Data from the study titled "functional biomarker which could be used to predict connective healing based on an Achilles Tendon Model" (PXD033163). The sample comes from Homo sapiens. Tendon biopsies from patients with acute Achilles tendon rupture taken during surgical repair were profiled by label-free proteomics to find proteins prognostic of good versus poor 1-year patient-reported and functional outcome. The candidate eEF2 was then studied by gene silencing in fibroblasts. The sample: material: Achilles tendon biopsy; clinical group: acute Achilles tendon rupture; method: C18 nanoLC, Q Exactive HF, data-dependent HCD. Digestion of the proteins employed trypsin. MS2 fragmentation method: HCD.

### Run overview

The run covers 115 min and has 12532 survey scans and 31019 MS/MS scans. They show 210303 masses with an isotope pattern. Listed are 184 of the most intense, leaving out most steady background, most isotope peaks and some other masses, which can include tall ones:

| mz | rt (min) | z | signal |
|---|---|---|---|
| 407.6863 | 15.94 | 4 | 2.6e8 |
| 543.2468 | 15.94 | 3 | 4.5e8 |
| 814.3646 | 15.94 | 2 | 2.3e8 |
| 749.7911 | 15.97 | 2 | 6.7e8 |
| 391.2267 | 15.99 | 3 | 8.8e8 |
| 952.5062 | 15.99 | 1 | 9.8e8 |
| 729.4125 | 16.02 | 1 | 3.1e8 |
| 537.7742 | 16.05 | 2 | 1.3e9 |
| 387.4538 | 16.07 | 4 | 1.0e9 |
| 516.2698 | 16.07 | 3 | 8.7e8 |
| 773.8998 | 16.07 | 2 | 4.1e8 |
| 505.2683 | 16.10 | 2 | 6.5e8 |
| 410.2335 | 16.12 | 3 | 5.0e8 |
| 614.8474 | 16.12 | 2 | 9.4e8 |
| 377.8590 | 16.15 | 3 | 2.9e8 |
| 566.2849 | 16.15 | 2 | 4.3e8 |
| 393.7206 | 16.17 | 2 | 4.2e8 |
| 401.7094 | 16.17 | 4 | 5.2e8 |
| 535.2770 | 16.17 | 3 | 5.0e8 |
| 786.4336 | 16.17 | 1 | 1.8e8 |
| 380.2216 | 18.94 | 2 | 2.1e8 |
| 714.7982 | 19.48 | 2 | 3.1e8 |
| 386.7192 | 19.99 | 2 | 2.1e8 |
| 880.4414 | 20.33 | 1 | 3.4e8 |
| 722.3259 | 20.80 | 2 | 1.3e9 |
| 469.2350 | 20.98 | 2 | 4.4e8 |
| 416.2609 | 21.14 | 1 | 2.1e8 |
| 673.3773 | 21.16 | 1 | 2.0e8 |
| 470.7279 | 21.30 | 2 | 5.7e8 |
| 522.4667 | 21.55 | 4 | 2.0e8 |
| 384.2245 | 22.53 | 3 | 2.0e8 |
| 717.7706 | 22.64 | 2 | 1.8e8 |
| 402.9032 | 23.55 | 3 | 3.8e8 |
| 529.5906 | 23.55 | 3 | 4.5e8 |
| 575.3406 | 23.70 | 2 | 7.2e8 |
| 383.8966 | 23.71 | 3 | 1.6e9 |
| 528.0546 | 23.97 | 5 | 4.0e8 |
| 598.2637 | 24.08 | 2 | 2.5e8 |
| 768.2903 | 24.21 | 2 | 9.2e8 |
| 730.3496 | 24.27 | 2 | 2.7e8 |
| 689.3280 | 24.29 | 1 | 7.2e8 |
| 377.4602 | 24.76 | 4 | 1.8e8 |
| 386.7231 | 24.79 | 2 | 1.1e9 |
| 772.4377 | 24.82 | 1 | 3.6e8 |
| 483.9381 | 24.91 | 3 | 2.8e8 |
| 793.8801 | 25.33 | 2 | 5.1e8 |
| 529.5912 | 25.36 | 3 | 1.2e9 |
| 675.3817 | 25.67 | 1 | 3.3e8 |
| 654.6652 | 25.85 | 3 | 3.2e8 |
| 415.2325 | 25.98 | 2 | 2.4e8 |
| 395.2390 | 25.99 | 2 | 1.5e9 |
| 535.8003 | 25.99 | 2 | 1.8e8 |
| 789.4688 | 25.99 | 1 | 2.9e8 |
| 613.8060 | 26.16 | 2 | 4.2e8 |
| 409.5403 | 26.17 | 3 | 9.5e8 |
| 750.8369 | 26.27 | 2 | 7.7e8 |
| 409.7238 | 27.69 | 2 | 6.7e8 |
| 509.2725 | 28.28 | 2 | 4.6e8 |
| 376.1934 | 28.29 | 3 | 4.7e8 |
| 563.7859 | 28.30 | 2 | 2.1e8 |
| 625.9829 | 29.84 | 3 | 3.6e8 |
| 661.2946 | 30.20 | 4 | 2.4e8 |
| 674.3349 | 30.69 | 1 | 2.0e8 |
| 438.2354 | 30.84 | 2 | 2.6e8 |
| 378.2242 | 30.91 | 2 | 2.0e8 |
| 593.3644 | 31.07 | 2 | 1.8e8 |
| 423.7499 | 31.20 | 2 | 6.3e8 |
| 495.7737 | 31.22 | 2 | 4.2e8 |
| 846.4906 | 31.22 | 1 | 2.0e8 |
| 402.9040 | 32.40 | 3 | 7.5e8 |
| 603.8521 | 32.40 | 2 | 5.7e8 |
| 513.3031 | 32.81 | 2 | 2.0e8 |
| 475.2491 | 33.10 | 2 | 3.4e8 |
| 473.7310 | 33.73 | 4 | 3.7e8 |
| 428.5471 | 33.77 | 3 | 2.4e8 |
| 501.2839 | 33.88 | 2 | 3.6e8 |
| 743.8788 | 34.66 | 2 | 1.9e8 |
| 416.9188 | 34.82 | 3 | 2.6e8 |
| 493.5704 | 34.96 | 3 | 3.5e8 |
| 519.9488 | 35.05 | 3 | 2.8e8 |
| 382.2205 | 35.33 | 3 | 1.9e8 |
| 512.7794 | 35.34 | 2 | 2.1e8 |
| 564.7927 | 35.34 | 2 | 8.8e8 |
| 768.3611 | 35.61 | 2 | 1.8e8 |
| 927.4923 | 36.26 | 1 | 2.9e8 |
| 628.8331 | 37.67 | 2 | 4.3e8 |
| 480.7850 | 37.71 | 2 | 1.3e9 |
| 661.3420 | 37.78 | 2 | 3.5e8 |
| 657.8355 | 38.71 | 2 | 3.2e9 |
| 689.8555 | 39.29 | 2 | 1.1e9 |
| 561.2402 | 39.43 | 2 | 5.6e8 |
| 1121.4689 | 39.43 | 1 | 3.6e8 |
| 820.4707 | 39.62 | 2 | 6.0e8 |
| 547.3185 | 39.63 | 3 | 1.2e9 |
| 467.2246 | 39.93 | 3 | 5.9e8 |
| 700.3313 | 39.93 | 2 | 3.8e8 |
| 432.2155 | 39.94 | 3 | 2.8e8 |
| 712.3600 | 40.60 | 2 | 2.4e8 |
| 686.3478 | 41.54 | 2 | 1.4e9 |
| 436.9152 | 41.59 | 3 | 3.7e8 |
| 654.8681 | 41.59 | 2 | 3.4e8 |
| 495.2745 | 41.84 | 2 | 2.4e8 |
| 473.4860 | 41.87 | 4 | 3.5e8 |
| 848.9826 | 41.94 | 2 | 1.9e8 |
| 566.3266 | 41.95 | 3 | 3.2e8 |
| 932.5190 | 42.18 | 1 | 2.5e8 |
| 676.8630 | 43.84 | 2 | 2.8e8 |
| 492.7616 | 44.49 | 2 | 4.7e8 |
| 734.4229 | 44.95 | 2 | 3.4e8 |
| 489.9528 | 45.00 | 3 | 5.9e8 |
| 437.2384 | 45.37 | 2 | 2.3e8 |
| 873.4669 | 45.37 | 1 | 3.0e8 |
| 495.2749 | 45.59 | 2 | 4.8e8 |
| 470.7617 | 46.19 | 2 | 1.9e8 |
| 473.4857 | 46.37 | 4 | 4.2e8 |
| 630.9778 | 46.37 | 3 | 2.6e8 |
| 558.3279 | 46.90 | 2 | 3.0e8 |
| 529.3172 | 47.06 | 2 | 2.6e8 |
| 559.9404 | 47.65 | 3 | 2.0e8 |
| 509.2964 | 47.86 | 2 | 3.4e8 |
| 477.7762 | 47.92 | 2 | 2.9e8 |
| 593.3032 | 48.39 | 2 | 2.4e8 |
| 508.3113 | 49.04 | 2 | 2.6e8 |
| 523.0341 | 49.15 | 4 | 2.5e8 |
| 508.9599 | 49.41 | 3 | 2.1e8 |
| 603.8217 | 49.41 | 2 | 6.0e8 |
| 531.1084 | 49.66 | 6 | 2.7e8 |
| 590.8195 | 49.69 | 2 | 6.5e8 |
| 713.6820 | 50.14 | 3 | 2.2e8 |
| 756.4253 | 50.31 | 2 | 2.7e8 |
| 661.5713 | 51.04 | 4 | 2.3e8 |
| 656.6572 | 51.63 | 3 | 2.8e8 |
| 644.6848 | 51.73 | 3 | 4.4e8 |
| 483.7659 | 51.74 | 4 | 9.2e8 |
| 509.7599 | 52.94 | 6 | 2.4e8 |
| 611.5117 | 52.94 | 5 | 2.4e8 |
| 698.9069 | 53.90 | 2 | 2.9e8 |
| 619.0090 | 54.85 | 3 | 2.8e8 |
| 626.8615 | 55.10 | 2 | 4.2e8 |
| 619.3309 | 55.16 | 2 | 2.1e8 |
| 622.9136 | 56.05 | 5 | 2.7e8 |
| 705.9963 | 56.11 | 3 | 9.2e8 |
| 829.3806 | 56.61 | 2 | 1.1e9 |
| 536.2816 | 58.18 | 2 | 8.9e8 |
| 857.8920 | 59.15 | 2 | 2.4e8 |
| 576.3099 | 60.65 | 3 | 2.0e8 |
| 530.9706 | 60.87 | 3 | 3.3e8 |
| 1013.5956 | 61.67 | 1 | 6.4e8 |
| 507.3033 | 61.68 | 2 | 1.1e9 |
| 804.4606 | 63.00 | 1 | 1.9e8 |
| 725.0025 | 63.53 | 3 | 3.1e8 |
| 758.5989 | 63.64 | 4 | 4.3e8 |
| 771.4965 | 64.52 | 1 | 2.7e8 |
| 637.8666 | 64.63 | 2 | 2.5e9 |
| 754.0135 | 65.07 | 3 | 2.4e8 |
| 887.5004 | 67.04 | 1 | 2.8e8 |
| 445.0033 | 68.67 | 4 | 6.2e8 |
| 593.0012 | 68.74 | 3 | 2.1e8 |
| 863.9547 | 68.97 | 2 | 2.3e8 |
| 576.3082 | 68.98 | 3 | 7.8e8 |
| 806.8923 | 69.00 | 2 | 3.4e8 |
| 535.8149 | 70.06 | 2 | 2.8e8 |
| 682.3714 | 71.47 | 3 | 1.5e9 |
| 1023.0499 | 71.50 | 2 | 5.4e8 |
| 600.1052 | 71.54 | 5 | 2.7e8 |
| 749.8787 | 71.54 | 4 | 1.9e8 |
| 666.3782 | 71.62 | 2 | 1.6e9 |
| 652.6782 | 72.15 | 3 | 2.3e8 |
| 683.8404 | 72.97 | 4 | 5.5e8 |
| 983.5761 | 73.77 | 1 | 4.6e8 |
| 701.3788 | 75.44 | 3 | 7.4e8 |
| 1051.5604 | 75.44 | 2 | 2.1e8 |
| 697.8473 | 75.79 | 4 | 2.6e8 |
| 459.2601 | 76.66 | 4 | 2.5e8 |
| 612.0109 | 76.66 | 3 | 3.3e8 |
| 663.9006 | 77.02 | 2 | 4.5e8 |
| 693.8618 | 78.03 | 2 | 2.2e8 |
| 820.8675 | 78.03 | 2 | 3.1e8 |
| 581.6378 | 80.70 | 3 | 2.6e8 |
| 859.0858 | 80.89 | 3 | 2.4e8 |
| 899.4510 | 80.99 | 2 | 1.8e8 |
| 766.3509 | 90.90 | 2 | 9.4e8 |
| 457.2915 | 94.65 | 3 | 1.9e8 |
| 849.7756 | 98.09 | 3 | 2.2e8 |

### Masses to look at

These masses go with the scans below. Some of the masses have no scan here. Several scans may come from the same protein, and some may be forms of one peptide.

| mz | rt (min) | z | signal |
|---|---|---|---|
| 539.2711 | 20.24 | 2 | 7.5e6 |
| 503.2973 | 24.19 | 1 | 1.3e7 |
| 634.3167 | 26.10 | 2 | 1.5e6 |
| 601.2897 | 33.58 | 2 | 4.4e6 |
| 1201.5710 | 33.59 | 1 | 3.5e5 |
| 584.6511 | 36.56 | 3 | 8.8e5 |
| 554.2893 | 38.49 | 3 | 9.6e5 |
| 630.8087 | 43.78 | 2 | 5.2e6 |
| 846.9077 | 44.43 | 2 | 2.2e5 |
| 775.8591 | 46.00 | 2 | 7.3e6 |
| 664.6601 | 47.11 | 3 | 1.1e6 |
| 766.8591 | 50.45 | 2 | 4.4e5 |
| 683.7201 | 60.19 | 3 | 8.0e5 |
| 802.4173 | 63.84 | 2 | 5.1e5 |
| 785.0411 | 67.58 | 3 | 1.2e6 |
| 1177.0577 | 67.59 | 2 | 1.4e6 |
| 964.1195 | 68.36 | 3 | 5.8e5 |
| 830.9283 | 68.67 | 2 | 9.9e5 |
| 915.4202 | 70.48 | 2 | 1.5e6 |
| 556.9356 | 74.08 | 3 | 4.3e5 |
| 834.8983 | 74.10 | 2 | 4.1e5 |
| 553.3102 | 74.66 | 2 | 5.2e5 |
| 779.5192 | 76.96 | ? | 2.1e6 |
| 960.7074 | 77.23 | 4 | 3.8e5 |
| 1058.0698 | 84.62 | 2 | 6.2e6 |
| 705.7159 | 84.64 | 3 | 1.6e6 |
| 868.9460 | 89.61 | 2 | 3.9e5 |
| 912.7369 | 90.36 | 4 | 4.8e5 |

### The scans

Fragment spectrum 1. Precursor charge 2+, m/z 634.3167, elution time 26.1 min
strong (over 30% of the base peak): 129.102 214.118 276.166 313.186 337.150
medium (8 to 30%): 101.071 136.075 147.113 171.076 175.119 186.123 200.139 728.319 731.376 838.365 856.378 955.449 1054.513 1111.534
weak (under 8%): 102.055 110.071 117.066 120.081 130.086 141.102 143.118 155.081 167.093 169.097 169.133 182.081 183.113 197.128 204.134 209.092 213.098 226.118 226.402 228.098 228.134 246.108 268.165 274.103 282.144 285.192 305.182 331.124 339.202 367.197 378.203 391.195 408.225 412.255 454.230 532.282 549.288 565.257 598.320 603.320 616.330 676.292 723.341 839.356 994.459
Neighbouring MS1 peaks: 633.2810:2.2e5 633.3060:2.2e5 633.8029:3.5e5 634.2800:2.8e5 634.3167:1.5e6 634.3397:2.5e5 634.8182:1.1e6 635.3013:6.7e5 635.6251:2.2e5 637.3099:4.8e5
Matches: {"[+57.0215]-VGVVQYSSDTR": "85%", "none of these": "15%"}
Source protein: Collagen alpha-1(XII) chain (COL12A1, Q99715)
Identified fragments: 129.102 (a1), 214.118 (b2), 276.166 (y2), 313.186 (b3), 955.449 (y8), 856.378 (y7), 728.319 (y6), 1111.534 (y10), 186.123 (a2), 101.071 (Q immonium), 175.119 (y1), 136.075 (Y immonium), 838.365 (y7-H2O), 1054.513 (y9), 200.139 (int. VQ-CO), 839.356 (y7-NH3), 565.257 (y5), 228.134 (int. VQ), 412.255 (b4), 391.195 (y3), 285.192 (a3)

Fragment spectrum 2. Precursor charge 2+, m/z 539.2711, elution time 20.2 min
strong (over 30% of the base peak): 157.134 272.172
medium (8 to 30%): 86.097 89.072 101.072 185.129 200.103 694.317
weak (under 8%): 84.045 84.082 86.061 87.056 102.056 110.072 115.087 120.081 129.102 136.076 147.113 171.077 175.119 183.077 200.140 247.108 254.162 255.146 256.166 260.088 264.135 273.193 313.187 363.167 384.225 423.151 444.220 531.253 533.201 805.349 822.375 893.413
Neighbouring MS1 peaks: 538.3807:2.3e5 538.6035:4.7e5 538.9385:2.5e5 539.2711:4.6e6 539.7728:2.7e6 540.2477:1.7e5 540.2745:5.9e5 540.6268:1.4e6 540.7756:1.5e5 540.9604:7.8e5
Matches: {"ALAQYSGDPR": "99%"}
Source protein: Collagen alpha-1(XII) chain (COL12A1, Q99715)
Identified fragments: 272.172 (y2), 157.134 (a2), 86.097 (L/I immonium), 185.129 (b2), 200.103 (int. AQ), 694.317 (y6), 101.072 (Q immonium), 175.119 (y1), 531.253 (y5), 893.413 (y8), 256.166 (b3), 84.045 (Q-NH3 immonium), 255.146 (y2-NH3), 822.375 (y7), 136.076 (Y immonium), 423.151 (int. YSGD), 805.349 (y7-NH3), 363.167 (int. AQY), 384.225 (b4), 260.088 (int. SGD), 444.220 (y4), 254.162 (y2-H2O), 313.187 (int. LAQ)

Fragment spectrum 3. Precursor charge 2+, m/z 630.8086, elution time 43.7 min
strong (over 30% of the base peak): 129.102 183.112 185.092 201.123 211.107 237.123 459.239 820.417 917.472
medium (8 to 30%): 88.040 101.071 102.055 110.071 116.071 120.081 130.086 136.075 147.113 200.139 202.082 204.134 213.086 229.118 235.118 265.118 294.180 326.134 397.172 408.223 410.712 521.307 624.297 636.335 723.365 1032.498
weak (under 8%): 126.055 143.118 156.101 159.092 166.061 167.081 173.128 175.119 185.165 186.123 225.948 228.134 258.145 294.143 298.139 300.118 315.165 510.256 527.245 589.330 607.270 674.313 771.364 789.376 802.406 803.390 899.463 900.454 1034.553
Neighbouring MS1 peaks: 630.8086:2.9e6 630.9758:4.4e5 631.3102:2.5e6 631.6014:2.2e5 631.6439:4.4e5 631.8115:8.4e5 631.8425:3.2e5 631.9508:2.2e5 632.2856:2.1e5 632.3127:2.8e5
Matches: {"EVDPPSDLNFK": "99%"}
Source protein: Collagen alpha-1(XII) chain (COL12A1, Q99715)
Identified fragments: 201.123 (a2), 917.472 (y8), 820.417 (y7), 459.239 (y8 2+), 129.102 (y1-H2O), 211.107 (b2-H2O), 185.092 (int. PS), 120.081 (F immonium), 147.113 (y1), 88.040 (D immonium), 102.055 (a1), 410.712 (y7 2+), 326.134 (b3-H2O), 723.365 (y6), 130.086 (y1-NH3), 200.139 (int. LN-CO), 213.086 (int. DP), 521.307 (y4), 229.118 (b2), 397.172 (int. DPPS), 408.223 (y3), 624.297 (int. PPSDLN), 294.180 (y2), 1032.498 (y9), 636.335 (y5), 510.256 (int. PPSDL), 228.134 (int. LN), 802.406 (y7-H2O), 899.463 (y8-H2O), 167.081 (int. PS-H2O), 527.245 (int. PSDLN), 803.390 (y7-NH3), 674.313 (int. PSDLNF), 607.270 (b6-H2O), 300.118 (int. PSD)

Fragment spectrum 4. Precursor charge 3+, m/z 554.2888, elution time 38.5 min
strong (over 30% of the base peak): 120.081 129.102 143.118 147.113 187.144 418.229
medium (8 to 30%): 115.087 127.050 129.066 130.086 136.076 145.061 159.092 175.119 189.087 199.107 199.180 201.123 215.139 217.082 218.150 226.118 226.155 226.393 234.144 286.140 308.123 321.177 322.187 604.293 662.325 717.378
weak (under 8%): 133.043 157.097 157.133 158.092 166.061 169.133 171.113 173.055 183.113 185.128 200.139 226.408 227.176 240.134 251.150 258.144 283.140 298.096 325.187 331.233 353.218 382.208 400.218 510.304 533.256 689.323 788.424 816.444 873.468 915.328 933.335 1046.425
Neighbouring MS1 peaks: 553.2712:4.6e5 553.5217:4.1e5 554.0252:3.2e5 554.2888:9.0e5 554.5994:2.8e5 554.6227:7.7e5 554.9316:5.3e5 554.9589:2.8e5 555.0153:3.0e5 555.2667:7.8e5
Matches: {"[+57.0215]-DYKPQVGVIADPSSK": "85%", "none of these": "15%"}
Source protein: Collagen alpha-1(XII) chain (COL12A1, Q99715)
Identified fragments: 129.102 (y1-H2O), 418.229 (y4), 147.113 (y1), 130.086 (y1-NH3), 136.076 (Y immonium), 662.325 (b12-NH3 2+), 604.293 (y6), 308.123 (a2), 717.378 (y7), 234.144 (y2), 145.061 (a1), 321.177 (y3), 400.218 (y4-H2O), 689.323 (b5), 382.208 (int. PQVG), 873.468 (y9), 533.256 (y5), 173.055 (b1), 325.187 (int. PQV), 816.444 (y8)

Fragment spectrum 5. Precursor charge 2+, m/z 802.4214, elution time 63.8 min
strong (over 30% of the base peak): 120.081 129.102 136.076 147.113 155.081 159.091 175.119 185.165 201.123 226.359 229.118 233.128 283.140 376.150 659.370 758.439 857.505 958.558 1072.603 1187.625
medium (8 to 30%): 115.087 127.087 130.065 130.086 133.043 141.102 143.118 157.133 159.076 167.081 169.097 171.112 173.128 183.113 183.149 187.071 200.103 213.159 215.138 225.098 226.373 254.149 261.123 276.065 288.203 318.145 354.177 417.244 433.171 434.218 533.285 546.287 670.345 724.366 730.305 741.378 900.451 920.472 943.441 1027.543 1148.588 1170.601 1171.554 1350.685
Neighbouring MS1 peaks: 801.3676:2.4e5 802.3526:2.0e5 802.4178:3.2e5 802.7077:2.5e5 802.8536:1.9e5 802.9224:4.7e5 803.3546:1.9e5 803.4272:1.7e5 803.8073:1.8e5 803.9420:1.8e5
Matches: {"VGPYDNTVVLEELR": "99%"}
Source protein: Collagen alpha-1(XII) chain (COL12A1, Q99715)
Identified fragments: 136.076 (Y immonium), 129.102 (a2), 758.439 (y6), 175.119 (y1), 1187.625 (y10), 857.505 (y7), 659.370 (y5), 1072.603 (y9), 376.150 (int. PYD), 958.558 (y8), 288.203 (y2), 433.171 (int. GPYD), 1350.685 (y11), 417.244 (y3), 254.149 (b3), 546.287 (y4), 1170.601 (y10-NH3), 724.366 (y12 2+), 318.145 (int. GPY), 730.305 (b7-NH3)

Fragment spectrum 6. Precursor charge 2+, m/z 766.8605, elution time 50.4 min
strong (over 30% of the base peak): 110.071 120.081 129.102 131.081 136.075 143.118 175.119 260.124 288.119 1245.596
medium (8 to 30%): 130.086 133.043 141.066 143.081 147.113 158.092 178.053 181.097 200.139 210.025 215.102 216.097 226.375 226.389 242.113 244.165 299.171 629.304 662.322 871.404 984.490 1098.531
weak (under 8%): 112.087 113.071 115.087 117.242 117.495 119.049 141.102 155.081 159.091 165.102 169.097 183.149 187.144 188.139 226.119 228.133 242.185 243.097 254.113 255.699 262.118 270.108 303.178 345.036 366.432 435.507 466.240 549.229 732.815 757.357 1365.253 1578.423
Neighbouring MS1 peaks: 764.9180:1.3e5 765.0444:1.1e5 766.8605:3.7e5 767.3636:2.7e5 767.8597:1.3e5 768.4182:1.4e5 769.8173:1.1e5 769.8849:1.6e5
Matches: {"[+57.0215]-TEFNLNQYYQR": "65%", "TE[+57.0215]FNLNQYYQR": "5%", "none of these": "30%"}
Source protein: Collagen alpha-1(XII) chain (COL12A1, Q99715), if the peptide is right
Identified fragments under the best match: 120.081 (F immonium), 131.081 (a1), 288.119 (b2), 260.124 (a2), 1245.596 (y9), 136.075 (Y immonium), 175.119 (y1), 871.404 (y6), 984.490 (y7), 1098.531 (y8), 158.092 (y1-NH3), 629.304 (y4), 200.139 (int. NL-CO), 757.357 (y5), 303.178 (y2), 549.229 (b4), 466.240 (y3), 262.118 (int. FN), 270.108 (b2-H2O), 228.133 (int. NL), 112.087 (R-NH3 immonium)

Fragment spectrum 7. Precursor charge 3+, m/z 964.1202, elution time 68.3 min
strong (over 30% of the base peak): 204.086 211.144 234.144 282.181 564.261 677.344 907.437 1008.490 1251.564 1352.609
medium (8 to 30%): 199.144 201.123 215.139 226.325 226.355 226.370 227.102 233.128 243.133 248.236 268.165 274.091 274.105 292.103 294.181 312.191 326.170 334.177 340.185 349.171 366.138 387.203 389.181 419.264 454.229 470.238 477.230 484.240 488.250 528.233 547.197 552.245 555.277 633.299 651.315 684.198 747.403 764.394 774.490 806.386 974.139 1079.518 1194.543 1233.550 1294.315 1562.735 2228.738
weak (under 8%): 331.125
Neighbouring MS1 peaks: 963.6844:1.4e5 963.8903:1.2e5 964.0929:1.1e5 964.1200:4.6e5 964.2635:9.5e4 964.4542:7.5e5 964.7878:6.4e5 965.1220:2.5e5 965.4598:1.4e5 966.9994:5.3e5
Matches: {"ISVFATYSSGEGEPLTGDATTELSQDSK": "99%"}
Source protein: Collagen alpha-1(XII) chain (COL12A1, Q99715)
Identified fragments: 564.261 (y5), 1008.490 (y9), 1352.609 (y13), 211.144 (int. PL), 282.181 (b3-H2O), 234.144 (y2), 1251.564 (y12), 907.437 (y8), 677.344 (y6), 806.386 (y7), 484.240 (int. PLTGD), 312.191 (int. PLT), 349.171 (y3), 1562.735 (y15), 1079.518 (y10), 227.102 (int. EP), 477.230 (y4), 294.181 (int. PLT-H2O), 1194.543 (y11), 1233.550 (y12-H2O), 274.105 (int. SGE), 764.394 (b7-H2O), 243.133 (int. EL), 215.139 (int. LT), 555.277 (int. PLTGDA), 201.123 (b2), 340.185 (int. EPL), 334.177 (int. SVF), 331.125 (int. SQD)

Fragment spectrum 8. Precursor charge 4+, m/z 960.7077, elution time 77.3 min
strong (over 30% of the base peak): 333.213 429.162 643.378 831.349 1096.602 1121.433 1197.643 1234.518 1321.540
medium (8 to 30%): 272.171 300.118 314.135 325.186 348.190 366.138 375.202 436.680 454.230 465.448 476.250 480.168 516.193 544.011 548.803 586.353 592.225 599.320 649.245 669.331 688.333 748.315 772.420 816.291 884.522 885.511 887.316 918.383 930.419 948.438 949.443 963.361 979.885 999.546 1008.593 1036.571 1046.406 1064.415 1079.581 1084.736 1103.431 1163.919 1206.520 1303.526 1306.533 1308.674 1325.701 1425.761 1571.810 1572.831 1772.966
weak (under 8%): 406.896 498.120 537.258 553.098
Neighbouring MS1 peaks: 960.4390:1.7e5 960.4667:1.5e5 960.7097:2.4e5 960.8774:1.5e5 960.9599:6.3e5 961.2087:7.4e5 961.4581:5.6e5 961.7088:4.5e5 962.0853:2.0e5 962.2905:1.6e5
Matches: {"[+57.0215]-GSETSHC[+57.0215]FTGLSPDTDYGVTVFVQTPNLEGPGVSVK": "30%", "GSETSH[+57.0215]C[+57.0215]FTGLSPDTDYGVTVFVQTPNLEGPGVSVK": "5%", "none of these": "65%"}
Source protein: Collagen alpha-1(XII) chain (COL12A1, Q99715), if the peptide is right
Identified fragments under the best match: 1096.602 (y11), 643.378 (y7), 1234.518 (b11), 1121.433 (b10), 1321.540 (b12), 429.162 (int. PDTD), 1197.643 (y12), 333.213 (y3), 586.353 (y6), 548.803 (y11 2+), 772.420 (y8), 1303.526 (b12-H2O), 963.361 (b8), 1325.701 (y13), 1308.674 (y13-NH3), 816.291 (b7), 649.245 (int. PDTDYG), 300.118 (int. SPD), 885.511 (y9), 999.546 (y10), 325.186 (int. PNL), 1206.520 (a11), 1064.415 (b9), 592.225 (int. PDTDY), 1046.406 (b9-H2O), 476.250 (int. FVQT), 599.320 (y12 2+), 454.230 (int. PNLE), 1079.581 (y11-NH3), 314.135 (int. PDT), 1103.431 (b10-H2O), 375.202 (int. FVQ), 348.190 (int. TVF)

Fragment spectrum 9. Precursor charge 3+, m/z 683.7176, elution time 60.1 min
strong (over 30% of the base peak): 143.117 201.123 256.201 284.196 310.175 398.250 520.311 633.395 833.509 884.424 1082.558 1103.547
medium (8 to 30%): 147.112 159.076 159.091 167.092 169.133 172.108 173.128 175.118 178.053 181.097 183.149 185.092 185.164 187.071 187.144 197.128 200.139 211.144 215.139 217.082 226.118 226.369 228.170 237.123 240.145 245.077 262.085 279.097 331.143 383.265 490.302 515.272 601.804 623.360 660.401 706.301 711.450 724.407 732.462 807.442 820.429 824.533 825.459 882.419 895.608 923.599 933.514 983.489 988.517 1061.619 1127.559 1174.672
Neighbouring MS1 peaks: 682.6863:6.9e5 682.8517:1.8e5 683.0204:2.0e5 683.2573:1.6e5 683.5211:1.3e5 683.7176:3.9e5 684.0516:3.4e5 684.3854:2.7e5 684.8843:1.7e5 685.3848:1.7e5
Matches: {"RLQPQTTYDITVLPIYK": "99%"}
Source protein: Collagen alpha-1(XII) chain (COL12A1, Q99715)
Identified fragments: 520.311 (y4), 398.250 (b3), 1103.547 (b9), 310.175 (y2), 833.509 (y7), 633.395 (y5), 732.462 (y6), 825.459 (b7), 623.360 (b5), 147.112 (y1), 1061.619 (y9), 724.407 (b6), 706.301 (int. PQTTYD), 988.517 (b8), 807.442 (b7-H2O)

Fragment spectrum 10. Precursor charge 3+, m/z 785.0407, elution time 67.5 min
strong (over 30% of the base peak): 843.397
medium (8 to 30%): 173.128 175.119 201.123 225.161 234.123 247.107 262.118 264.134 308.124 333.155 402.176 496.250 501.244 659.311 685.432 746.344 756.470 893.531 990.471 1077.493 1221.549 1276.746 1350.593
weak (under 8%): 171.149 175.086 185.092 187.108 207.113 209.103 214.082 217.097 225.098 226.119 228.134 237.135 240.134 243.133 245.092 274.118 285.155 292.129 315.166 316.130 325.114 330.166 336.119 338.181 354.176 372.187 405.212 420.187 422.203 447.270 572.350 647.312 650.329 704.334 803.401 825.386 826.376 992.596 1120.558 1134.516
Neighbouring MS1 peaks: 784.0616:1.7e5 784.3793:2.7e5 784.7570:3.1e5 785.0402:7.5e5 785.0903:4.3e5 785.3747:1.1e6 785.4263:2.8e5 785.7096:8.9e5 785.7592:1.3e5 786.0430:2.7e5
Matches: {"NFASVQGVSLESGSFPSYSAYR": "99%"}
Source protein: Collagen alpha-1(XII) chain (COL12A1, Q99715)
Identified fragments: 843.397 (y7), 234.123 (a2), 262.118 (b2), 746.344 (y6), 333.155 (b3), 175.119 (y1), 1221.549 (y11), 173.128 (int. SL-CO), 990.471 (y8), 659.311 (y5), 201.123 (int. SL), 501.244 (b5-H2O), 402.176 (b4-H2O), 496.250 (y4), 1077.493 (y9), 1350.593 (y12), 1134.516 (y10), 274.118 (int. GSF-H2O), 803.401 (b8), 228.134 (int. VQ), 292.129 (int. GSF), 826.376 (y7-NH3), 422.203 (y7 2+), 420.187 (b4), 245.092 (b2-NH3), 825.386 (y15 2+), 405.212 (int. FASV), 185.092 (int. PS), 704.334 (b7), 647.312 (b6), 187.108 (int. SV), 330.166 (int. SLE), 243.133 (int. LE), 316.130 (b3-NH3), 315.166 (int. SVQ), 285.155 (int. VQG), 372.187 (int. SVQG), 338.181 (y2)

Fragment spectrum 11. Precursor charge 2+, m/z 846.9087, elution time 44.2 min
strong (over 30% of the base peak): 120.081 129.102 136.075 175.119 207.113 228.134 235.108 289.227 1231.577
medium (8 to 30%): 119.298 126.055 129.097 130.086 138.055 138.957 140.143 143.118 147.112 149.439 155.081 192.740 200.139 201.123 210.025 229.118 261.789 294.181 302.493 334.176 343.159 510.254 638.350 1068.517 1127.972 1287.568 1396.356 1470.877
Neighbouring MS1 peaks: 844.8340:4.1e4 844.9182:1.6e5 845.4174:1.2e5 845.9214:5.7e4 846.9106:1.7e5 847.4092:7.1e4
Matches: {"SFVQYSDEVKSEFK": "99%"}
Source protein: Collagen alpha-1(XII) chain (COL12A1, Q99715)
Identified fragments: 235.108 (b2), 129.102 (y1-H2O), 207.113 (a2), 120.081 (F immonium), 136.075 (Y immonium), 228.134 (int. VQ), 1231.577 (y10), 294.181 (y2), 147.112 (y1), 130.086 (y1-NH3), 510.254 (y4), 200.139 (int. VQ-CO), 1068.517 (y9), 201.123 (int. EV-CO), 334.176 (b3), 638.350 (y5), 229.118 (int. EV)

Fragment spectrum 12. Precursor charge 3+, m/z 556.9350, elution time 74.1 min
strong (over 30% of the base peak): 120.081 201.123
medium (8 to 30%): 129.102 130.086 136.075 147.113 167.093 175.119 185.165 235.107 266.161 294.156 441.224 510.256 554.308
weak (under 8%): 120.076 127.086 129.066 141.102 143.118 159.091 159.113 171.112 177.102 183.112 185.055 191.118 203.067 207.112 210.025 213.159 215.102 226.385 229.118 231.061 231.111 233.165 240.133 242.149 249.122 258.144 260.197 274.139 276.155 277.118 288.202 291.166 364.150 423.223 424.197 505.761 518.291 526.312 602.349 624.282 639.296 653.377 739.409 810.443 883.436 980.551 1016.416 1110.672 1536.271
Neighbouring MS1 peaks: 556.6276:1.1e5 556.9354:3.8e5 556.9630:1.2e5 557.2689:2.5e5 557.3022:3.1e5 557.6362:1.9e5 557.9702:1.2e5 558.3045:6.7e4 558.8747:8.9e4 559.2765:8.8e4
Matches: {"[+57.0215]-HVFIVDDFESFEK": "65%", "H[+57.0215]VFIVDDFESFEK": "10%", "none of these": "25%"}
Source protein: Collagen alpha-1(XII) chain (COL12A1, Q99715), if the peptide is right
Identified fragments under the best match: 120.081 (F immonium), 129.102 (y1-H2O), 185.165 (int. IV-CO), 294.156 (b2), 167.093 (a1), 554.308 (b4), 441.224 (b3), 266.161 (a2), 147.113 (y1), 130.086 (y1-NH3), 235.107 (int. SF), 510.256 (y4), 639.296 (y5), 213.159 (int. IV), 1016.416 (y8), 258.144 (y2-H2O), 207.112 (int. SF-CO), 276.155 (y2), 215.102 (int. VD), 364.150 (int. FES), 653.377 (b5), 231.061 (int. DD), 249.122 (int. FE-CO), 203.067 (int. DD-CO), 526.312 (a4), 883.436 (b7), 277.118 (int. FE), 423.223 (y3)

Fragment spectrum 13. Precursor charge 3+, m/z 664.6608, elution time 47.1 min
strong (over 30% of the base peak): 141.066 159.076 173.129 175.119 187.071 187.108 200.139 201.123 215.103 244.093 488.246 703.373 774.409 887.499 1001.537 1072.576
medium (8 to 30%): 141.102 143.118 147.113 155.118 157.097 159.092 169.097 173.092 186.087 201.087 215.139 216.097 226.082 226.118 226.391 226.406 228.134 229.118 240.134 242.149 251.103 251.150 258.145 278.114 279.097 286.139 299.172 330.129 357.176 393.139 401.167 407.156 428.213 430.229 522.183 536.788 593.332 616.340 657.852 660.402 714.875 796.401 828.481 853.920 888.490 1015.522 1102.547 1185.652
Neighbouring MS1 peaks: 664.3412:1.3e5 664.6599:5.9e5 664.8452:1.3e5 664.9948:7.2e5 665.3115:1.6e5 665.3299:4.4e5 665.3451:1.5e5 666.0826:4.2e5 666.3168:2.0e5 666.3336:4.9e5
Matches: {"ADVDYNELANIASKPSER": "99%"}
Source protein: Collagen alpha-1(XII) chain (COL12A1, Q99715)
Identified fragments: 488.246 (y4), 774.409 (y7), 187.071 (b2), 1072.576 (y10), 703.373 (y6), 175.119 (y1), 1001.537 (y9), 187.108 (int. DV-CO), 159.076 (a2), 244.093 (int. NE), 200.139 (int. NI-CO), 215.103 (int. DV), 887.499 (y8), 853.920 (y15 2+), 616.340 (y5), 714.875 (y13 2+), 401.167 (b4), 251.103 (int. DY-CO), 357.176 (int. NEL), 796.401 (y14 2+), 278.114 (int. YN), 286.139 (b3), 522.183 (int. DYNE), 407.156 (int. YNE), 657.852 (y12 2+), 593.332 (y11 2+), 228.134 (int. NI), 330.129 (int. DVD), 1185.652 (y11), 299.172 (int. LAN), 393.139 (int. DYN), 428.213 (int. NELA), 216.097 (int. NE-CO), 258.145 (a3), 536.788 (y10 2+), 226.082 (int. NE-H2O), 279.097 (int. DY), 186.087 (int. AN)

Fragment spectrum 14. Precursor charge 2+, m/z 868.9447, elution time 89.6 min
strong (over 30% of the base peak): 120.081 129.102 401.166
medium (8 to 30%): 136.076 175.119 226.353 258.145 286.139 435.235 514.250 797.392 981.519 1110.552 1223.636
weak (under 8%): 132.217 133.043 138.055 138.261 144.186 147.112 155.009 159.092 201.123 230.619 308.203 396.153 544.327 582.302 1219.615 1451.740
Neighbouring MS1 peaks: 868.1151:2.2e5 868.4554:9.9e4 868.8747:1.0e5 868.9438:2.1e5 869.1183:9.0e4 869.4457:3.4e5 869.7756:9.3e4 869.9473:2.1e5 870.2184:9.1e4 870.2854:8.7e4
Matches: {"[+57.0215]-VEDIIEAINTFPYR": "70%", "VE[+57.0215]DIIEAINTFPYR": "5%", "none of these": "25%"}
Source protein: Collagen alpha-1(XII) chain (COL12A1, Q99715), if the peptide is right
Identified fragments under the best match: 129.102 (a1), 401.166 (b3), 120.081 (F immonium), 258.145 (a2), 514.250 (b4), 136.076 (Y immonium), 286.139 (b2), 175.119 (y1), 1223.636 (y10), 1110.552 (y9), 981.519 (y8), 435.235 (y3), 797.392 (y6), 1451.740 (y12), 582.302 (y4)

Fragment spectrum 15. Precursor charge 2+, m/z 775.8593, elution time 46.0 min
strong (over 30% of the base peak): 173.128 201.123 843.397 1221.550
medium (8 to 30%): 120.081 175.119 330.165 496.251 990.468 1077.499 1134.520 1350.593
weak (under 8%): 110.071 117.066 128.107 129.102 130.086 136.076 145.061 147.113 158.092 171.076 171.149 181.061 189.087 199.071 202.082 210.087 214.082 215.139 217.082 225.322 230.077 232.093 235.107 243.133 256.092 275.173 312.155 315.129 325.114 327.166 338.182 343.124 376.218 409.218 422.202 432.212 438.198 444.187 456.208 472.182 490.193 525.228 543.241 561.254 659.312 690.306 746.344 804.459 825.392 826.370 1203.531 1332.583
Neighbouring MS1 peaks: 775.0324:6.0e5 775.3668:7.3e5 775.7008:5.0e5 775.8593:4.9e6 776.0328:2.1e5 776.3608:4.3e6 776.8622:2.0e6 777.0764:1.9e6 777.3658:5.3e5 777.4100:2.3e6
Compared with scan 10, this peptide measures about 802.40 Da lighter. The peaks in common include that scan's y6, y7, y7 2+, y8, y9, y10, y11 and y12.
Matches: {"SLESGSFPSYSAYR": "99%"}
Source protein: Collagen alpha-1(XII) chain (COL12A1, Q99715)
Identified fragments: 843.397 (y7), 173.128 (a2), 201.123 (b2), 1221.550 (y11), 990.468 (y8), 1134.520 (y10), 120.081 (F immonium), 1077.499 (y9), 1350.593 (y12), 175.119 (y1), 330.165 (b3), 496.251 (y4), 746.344 (y6), 199.071 (int. ES-H2O), 217.082 (int. ES), 136.076 (Y immonium), 243.133 (int. LE), 826.370 (y7-NH3), 659.312 (y5), 158.092 (y1-NH3), 189.087 (int. ES-CO), 422.202 (y7 2+), 825.392 (y7-H2O), 312.155 (b3-H2O), 543.241 (b6-H2O), 214.082 (int. SGS-H2O), 1332.583 (y12-H2O), 409.218 (y3), 232.093 (int. SGS), 1203.531 (y11-H2O), 456.208 (b5-H2O), 338.182 (y2), 215.139 (int. LE-CO), 235.107 (int. SF), 117.066 (int. SG-CO), 145.061 (int. SG), 690.306 (b7-H2O), 561.254 (b6)

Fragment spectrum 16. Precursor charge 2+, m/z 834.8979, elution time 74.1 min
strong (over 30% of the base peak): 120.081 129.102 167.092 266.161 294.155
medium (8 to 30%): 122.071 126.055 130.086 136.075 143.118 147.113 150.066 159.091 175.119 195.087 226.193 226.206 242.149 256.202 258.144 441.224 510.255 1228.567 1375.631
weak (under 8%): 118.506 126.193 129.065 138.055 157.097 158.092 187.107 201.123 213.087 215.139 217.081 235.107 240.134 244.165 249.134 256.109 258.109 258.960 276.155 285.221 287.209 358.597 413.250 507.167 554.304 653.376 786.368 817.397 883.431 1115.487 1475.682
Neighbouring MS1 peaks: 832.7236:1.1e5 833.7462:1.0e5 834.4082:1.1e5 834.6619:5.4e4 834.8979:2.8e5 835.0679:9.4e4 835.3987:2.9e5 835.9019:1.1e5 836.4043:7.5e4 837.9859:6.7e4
Matches: {"H[+57.0215]VFIVDDFESFEK": "45%", "[+57.0215]-HVFIVDDFESFEK": "40%"}
Source protein: Collagen alpha-1(XII) chain (COL12A1, Q99715)
Identified fragments under the best match: 167.092 (a1), 266.161 (a2), 120.081 (F immonium), 294.155 (b2), 129.102 (y1-H2O), 1375.631 (y11), 147.113 (y1), 510.255 (y4), 130.086 (y1-NH3), 441.224 (b3), 258.144 (y2-H2O), 1228.567 (y10), 276.155 (y2), 235.107 (int. SF), 217.081 (int. ES), 1115.487 (y9), 883.431 (b7), 653.376 (b5), 786.368 (y6), 554.304 (b4)

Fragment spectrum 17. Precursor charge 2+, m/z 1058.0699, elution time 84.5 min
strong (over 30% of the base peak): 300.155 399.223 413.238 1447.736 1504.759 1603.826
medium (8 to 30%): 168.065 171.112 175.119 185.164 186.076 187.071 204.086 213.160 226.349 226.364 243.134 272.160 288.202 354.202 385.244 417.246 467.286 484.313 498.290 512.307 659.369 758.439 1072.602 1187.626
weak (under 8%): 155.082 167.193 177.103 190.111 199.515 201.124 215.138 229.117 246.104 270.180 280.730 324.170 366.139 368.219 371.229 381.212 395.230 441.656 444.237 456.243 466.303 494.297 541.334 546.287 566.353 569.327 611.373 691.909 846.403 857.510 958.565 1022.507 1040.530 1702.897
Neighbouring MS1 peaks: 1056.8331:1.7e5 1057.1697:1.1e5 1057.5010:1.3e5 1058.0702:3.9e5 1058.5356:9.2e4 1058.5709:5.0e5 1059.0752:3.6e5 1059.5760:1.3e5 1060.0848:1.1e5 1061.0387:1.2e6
Relative to scan 5, the neutral mass is about 511.30 Da heavier. Shared peaks include that scan's y3, y4, y5, y6, y7, y8, y9 and y10.
Matches: {"LGELVVGPYDNTVVLEELR": "99%"}
Source protein: Collagen alpha-1(XII) chain (COL12A1, Q99715)
Identified fragments: 1504.759 (y13), 300.155 (b3), 1447.736 (y12), 399.223 (int. GELV), 1603.826 (y14), 413.238 (b4), 484.313 (a5), 512.307 (b5), 171.112 (b2), 1072.602 (y9), 213.160 (int. LV), 243.134 (int. EL), 385.244 (a4), 758.439 (y6), 185.164 (int. LV-CO), 175.119 (y1), 288.202 (y2), 659.369 (y5), 187.071 (int. GE), 272.160 (a3), 417.246 (y3), 1187.626 (y10), 857.510 (y7), 494.297 (b5-H2O), 1702.897 (y15), 155.082 (int. GP), 395.230 (b4-H2O), 546.287 (y4), 215.138 (int. EL-CO), 958.565 (y8), 201.124 (int. TV), 611.373 (b6)

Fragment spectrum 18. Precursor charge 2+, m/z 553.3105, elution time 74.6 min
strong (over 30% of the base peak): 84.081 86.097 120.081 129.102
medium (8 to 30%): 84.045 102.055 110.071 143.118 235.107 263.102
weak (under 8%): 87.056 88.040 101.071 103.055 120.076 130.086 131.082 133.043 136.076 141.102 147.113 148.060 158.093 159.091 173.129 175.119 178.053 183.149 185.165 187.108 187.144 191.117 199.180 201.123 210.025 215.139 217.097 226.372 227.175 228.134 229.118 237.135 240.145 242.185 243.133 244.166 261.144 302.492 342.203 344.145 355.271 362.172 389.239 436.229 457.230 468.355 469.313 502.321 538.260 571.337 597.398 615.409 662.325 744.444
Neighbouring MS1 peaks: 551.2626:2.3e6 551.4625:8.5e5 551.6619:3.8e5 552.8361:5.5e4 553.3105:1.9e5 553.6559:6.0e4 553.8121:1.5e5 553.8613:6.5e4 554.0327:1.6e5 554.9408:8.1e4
Matches: {"FDVELLKLE": "95%"}
Source protein: Peptidyl-prolyl cis-trans isomerase FKBP1A (FKBP1A, P62942) (or a close relative)
Identified fragments: 86.097 (L/I immonium), 120.081 (F immonium), 84.081 (K-NH3 immonium), 263.102 (b2), 84.045 (E-H2O immonium), 235.107 (a2), 102.055 (E immonium), 242.185 (int. LK), 389.239 (y3), 201.123 (int. VE-CO), 342.203 (int. VEL), 229.118 (int. VE), 148.060 (y1), 243.133 (y2-H2O), 502.321 (y4), 88.040 (D immonium), 261.144 (y2), 344.145 (int. DVE), 744.444 (y6), 468.355 (int. LLKL), 355.271 (int. LLK), 362.172 (b3), 227.175 (int. LL), 199.180 (int. LL-CO), 457.230 (int. DVEL), 615.409 (y5), 597.398 (y5-H2O)

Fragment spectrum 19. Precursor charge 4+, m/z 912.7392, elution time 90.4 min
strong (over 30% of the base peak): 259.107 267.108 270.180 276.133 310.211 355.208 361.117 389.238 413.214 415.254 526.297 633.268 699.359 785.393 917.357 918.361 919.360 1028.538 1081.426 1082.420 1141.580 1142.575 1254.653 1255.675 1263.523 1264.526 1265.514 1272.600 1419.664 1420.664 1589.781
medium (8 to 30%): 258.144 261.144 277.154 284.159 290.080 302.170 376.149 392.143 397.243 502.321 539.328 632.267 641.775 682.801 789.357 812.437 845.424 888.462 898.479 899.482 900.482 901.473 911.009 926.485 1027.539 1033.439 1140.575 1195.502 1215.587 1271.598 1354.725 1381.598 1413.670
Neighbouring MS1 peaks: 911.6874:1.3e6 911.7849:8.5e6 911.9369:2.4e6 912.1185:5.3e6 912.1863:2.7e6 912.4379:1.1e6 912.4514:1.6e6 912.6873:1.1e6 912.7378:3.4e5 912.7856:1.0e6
Against scan 18, the neutral mass is about 2542.32 Da heavier. Recurring here: that scan's y2, y3 and y4.
Matches: {"LTISPDYAYGATGHPGIIPPHATLVFDVELLKLE": "60%", "none of these": "40%"}
Source protein: Peptidyl-prolyl cis-trans isomerase FKBP1A (FKBP1A, P62942) (or a close relative), if the peptide is right
Identified fragments: 310.211 (b3-H2O), 389.238 (y3), 415.254 (b4), 397.243 (b4-H2O), 911.009 (y16 2+), 502.321 (y4), 261.144 (y2)

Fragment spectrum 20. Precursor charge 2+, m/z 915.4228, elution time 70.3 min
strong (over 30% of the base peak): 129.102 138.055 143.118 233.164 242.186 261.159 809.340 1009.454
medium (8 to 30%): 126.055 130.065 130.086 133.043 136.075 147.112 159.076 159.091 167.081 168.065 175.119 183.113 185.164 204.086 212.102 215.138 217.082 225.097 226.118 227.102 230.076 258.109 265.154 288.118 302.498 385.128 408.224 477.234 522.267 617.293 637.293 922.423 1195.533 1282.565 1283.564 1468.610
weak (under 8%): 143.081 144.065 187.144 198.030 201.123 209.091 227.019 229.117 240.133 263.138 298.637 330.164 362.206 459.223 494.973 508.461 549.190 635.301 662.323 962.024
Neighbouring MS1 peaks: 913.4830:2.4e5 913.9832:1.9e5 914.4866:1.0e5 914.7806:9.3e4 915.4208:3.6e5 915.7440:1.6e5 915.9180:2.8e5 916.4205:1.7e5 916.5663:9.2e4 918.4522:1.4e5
Matches: {"FLTDASWSIGDDNFNK": "98%"}
Source protein: Collagen alpha-1(XII) chain (COL12A1, Q99715)
Identified fragments: 233.164 (a2), 261.159 (b2), 129.102 (y1-H2O), 809.340 (y7), 1009.454 (y9), 159.091 (W immonium), 288.118 (int. TDA), 1283.564 (y11 iso1), 1282.565 (y11), 217.082 (int. TD), 922.423 (y8), 637.293 (y5), 522.267 (y4), 1195.533 (y10), 159.076 (int. AS), 477.234 (b4), 130.086 (y1-NH3), 183.113 (int. SI-H2O), 147.112 (y1), 215.138 (int. LT), 408.224 (y3), 617.293 (b6-H2O), 230.076 (int. DN), 201.123 (int. SI), 362.206 (b3), 187.144 (int. LT-CO), 330.164 (int. LTD), 459.223 (b4-H2O), 635.301 (b6)

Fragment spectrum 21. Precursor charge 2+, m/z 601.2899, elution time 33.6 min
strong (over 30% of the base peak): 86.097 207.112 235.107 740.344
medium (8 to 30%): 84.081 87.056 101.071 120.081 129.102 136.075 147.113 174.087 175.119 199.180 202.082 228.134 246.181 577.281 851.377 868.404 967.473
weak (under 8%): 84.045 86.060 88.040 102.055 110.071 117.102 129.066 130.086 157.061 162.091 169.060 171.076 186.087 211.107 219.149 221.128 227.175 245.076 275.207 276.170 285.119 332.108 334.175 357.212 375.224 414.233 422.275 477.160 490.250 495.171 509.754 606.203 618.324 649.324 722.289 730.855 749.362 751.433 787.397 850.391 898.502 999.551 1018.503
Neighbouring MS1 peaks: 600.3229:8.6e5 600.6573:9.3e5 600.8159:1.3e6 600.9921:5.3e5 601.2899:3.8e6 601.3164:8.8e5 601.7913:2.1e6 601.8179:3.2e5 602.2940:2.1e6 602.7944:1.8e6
Against scan 11, the neutral mass is about 491.24 Da lighter. Recurring here: scan 11's b2, b3 and y1. Shifted by that mass: that scan's y9 to 577.281 (y5 here), y10 to 740.344 (y6 here).
Matches: {"SFVQYSDEVK": "99%"}
Source protein: Collagen alpha-1(XII) chain (COL12A1, Q99715)
Identified fragments: 207.112 (a2), 235.107 (b2), 740.344 (y6), 120.081 (F immonium), 129.102 (y1-H2O), 851.377 (y7-NH3), 967.473 (y8), 577.281 (y5), 147.113 (y1), 228.134 (int. VQ), 868.404 (y7), 84.081 (K-NH3 immonium), 136.075 (Y immonium), 246.181 (y2), 101.071 (Q immonium), 130.086 (y1-NH3), 84.045 (E-H2O immonium), 334.175 (b3), 332.108 (int. SDE), 850.391 (y7-H2O), 357.212 (y3-H2O), 495.171 (int. YSDE), 490.250 (y4), 102.055 (E immonium), 245.076 (int. DE), 375.224 (y3), 88.040 (D immonium)

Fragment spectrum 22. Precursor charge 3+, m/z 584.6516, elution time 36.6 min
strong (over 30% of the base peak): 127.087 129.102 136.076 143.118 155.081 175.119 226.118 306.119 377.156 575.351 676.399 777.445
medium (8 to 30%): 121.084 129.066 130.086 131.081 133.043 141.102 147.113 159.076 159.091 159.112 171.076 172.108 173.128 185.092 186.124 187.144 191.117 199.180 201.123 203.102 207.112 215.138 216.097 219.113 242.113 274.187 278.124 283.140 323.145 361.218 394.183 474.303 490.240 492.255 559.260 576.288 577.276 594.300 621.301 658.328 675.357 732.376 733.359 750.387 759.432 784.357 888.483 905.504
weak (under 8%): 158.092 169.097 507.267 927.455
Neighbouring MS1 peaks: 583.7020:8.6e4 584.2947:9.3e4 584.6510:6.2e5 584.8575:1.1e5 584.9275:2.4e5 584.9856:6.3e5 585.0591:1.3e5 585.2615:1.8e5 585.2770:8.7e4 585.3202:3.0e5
Matches: {"QH[+57.0215]ALSVGPQTTTLSVR": "55%", "[+57.0215]-QHALSVGPQTTTLSVR": "15%", "none of these": "30%"}
Source protein: Collagen alpha-1(XII) chain (COL12A1, Q99715), if the peptide is right
Identified fragments under the best match: 777.445 (y7), 377.156 (b3-NH3), 175.119 (y1), 575.351 (y5), 676.399 (y6), 226.118 (int. PQ), 155.081 (int. GP), 306.119 (b2-NH3), 127.087 (int. GP-CO), 474.303 (y4), 490.240 (b4-NH3), 361.218 (y3), 733.359 (b7-NH3), 750.387 (b7), 187.144 (int. TL-CO), 675.357 (b6-H2O), 283.140 (int. GPQ), 888.483 (y8-NH3), 732.376 (b7-H2O), 576.288 (b5-H2O), 201.123 (int. LS), 172.108 (y3-H2O 2+), 323.145 (b2), 577.276 (b5-NH3), 905.504 (y8), 185.092 (int. TT-H2O), 594.300 (b5), 215.138 (int. TL), 274.187 (y2), 173.128 (int. LS-CO), 203.102 (int. TT), 759.432 (y7-H2O), 394.183 (b3), 507.267 (b4), 158.092 (y1-NH3)

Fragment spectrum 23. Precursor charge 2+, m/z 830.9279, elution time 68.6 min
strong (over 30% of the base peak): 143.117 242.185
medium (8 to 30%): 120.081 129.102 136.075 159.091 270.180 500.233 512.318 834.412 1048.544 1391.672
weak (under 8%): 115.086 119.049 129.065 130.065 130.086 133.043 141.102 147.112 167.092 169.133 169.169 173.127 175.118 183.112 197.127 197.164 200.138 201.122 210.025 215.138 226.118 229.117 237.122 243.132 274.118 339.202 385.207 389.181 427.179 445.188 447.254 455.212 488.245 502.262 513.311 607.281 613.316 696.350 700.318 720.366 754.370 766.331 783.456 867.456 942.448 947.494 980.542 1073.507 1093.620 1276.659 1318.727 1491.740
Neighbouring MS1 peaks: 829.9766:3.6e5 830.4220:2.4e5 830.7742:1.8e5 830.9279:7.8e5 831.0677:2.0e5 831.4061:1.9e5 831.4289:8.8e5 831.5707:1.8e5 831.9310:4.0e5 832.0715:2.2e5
Matches: {"[+57.0215]-IVDDLTINLC[+57.0215]NSVK": "35%", "none of these": "65%"}
Source protein: Collagen alpha-1(XII) chain (COL12A1, Q99715), if the peptide is right
Identified fragments: 143.117 (a1), 242.185 (a2), 129.102 (y1-H2O), 500.233 (b4), 270.180 (b2), 834.412 (y7), 1391.672 (y12), 1048.544 (y9), 947.494 (y8), 607.281 (y5), 696.350 (y12 2+), 147.112 (y1), 447.254 (y4), 720.366 (y6), 385.207 (b3), 130.086 (y1-NH3), 197.127 (int. LT-H2O), 215.138 (int. LT), 445.188 (int. DDLT), 133.043 (C(cam) immonium), 613.316 (b5), 1276.659 (y11), 229.117 (int. DL), 201.122 (int. DL-CO)

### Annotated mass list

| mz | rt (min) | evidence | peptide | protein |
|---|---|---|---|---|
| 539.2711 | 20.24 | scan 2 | ALAQYSGDPR | COL12A1 |
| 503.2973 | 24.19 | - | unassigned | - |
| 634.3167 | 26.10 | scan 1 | [+57.0215]-VGVVQYSSDTR | COL12A1 |
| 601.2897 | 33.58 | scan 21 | SFVQYSDEVK | COL12A1 |
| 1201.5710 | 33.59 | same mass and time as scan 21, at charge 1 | SFVQYSDEVK | COL12A1 |
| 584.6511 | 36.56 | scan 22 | QH[+57.0215]ALSVGPQTTTLSVR (uncertain) | COL12A1, if the peptide is right |
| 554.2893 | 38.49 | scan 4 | [+57.0215]-DYKPQVGVIADPSSK | COL12A1 |
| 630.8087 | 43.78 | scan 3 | EVDPPSDLNFK | COL12A1 |
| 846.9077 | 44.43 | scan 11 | SFVQYSDEVKSEFK | COL12A1 |
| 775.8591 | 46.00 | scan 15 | SLESGSFPSYSAYR | COL12A1 |
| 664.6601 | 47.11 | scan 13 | ADVDYNELANIASKPSER | COL12A1 |
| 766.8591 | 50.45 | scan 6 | [+57.0215]-TEFNLNQYYQR (uncertain) | COL12A1, if the peptide is right |
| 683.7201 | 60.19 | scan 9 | RLQPQTTYDITVLPIYK | COL12A1 |
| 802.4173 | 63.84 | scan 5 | VGPYDNTVVLEELR | COL12A1 |
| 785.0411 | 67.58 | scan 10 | NFASVQGVSLESGSFPSYSAYR | COL12A1 |
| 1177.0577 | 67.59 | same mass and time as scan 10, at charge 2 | NFASVQGVSLESGSFPSYSAYR | COL12A1 |
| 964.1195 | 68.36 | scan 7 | ISVFATYSSGEGEPLTGDATTELSQDSK | COL12A1 |
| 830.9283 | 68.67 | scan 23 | [+57.0215]-IVDDLTINLC[+57.0215]NSVK (only a guess) | COL12A1, if the peptide is right |
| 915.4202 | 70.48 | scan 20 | FLTDASWSIGDDNFNK | COL12A1 |
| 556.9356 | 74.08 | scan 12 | [+57.0215]-HVFIVDDFESFEK (uncertain) | COL12A1, if the peptide is right |
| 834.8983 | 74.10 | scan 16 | H[+57.0215]VFIVDDFESFEK (site uncertain) | COL12A1 |
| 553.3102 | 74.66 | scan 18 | FDVELLKLE | FKBP1A (or a close relative) |
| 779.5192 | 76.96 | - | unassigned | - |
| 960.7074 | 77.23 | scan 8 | [+57.0215]-GSETSHC[+57.0215]FTGLSPDTDYGVTVFVQTPNLEGPGVSVK (only a guess) | COL12A1, if the peptide is right |
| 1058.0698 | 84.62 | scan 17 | LGELVVGPYDNTVVLEELR | COL12A1 |
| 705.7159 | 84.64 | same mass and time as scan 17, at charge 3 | LGELVVGPYDNTVVLEELR | COL12A1 |
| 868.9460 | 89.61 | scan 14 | [+57.0215]-VEDIIEAINTFPYR (uncertain) | COL12A1, if the peptide is right |
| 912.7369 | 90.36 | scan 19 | LTISPDYAYGATGHPGIIPPHATLVFDVELLKLE (uncertain) | FKBP1A (or a close relative), if the peptide is right |

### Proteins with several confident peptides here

- Scans 1, 2, 3, 4, 5, 7, 9, 10, 11, 13, 15, 16, 17, 20 and 21: 15 peptides of Collagen alpha-1(XII) chain (COL12A1, Q99715). These scans cover residues 24-34, 179-189, 973-1000, 1054-1070, 1130-1148, 1239-1248, 2326-2341, 2364-2377, 2461-2491, 2533-2554 and 2603-2617 of its 3063 residues. Scans 6, 8, 12, 14, 22 and 23 may belong here too.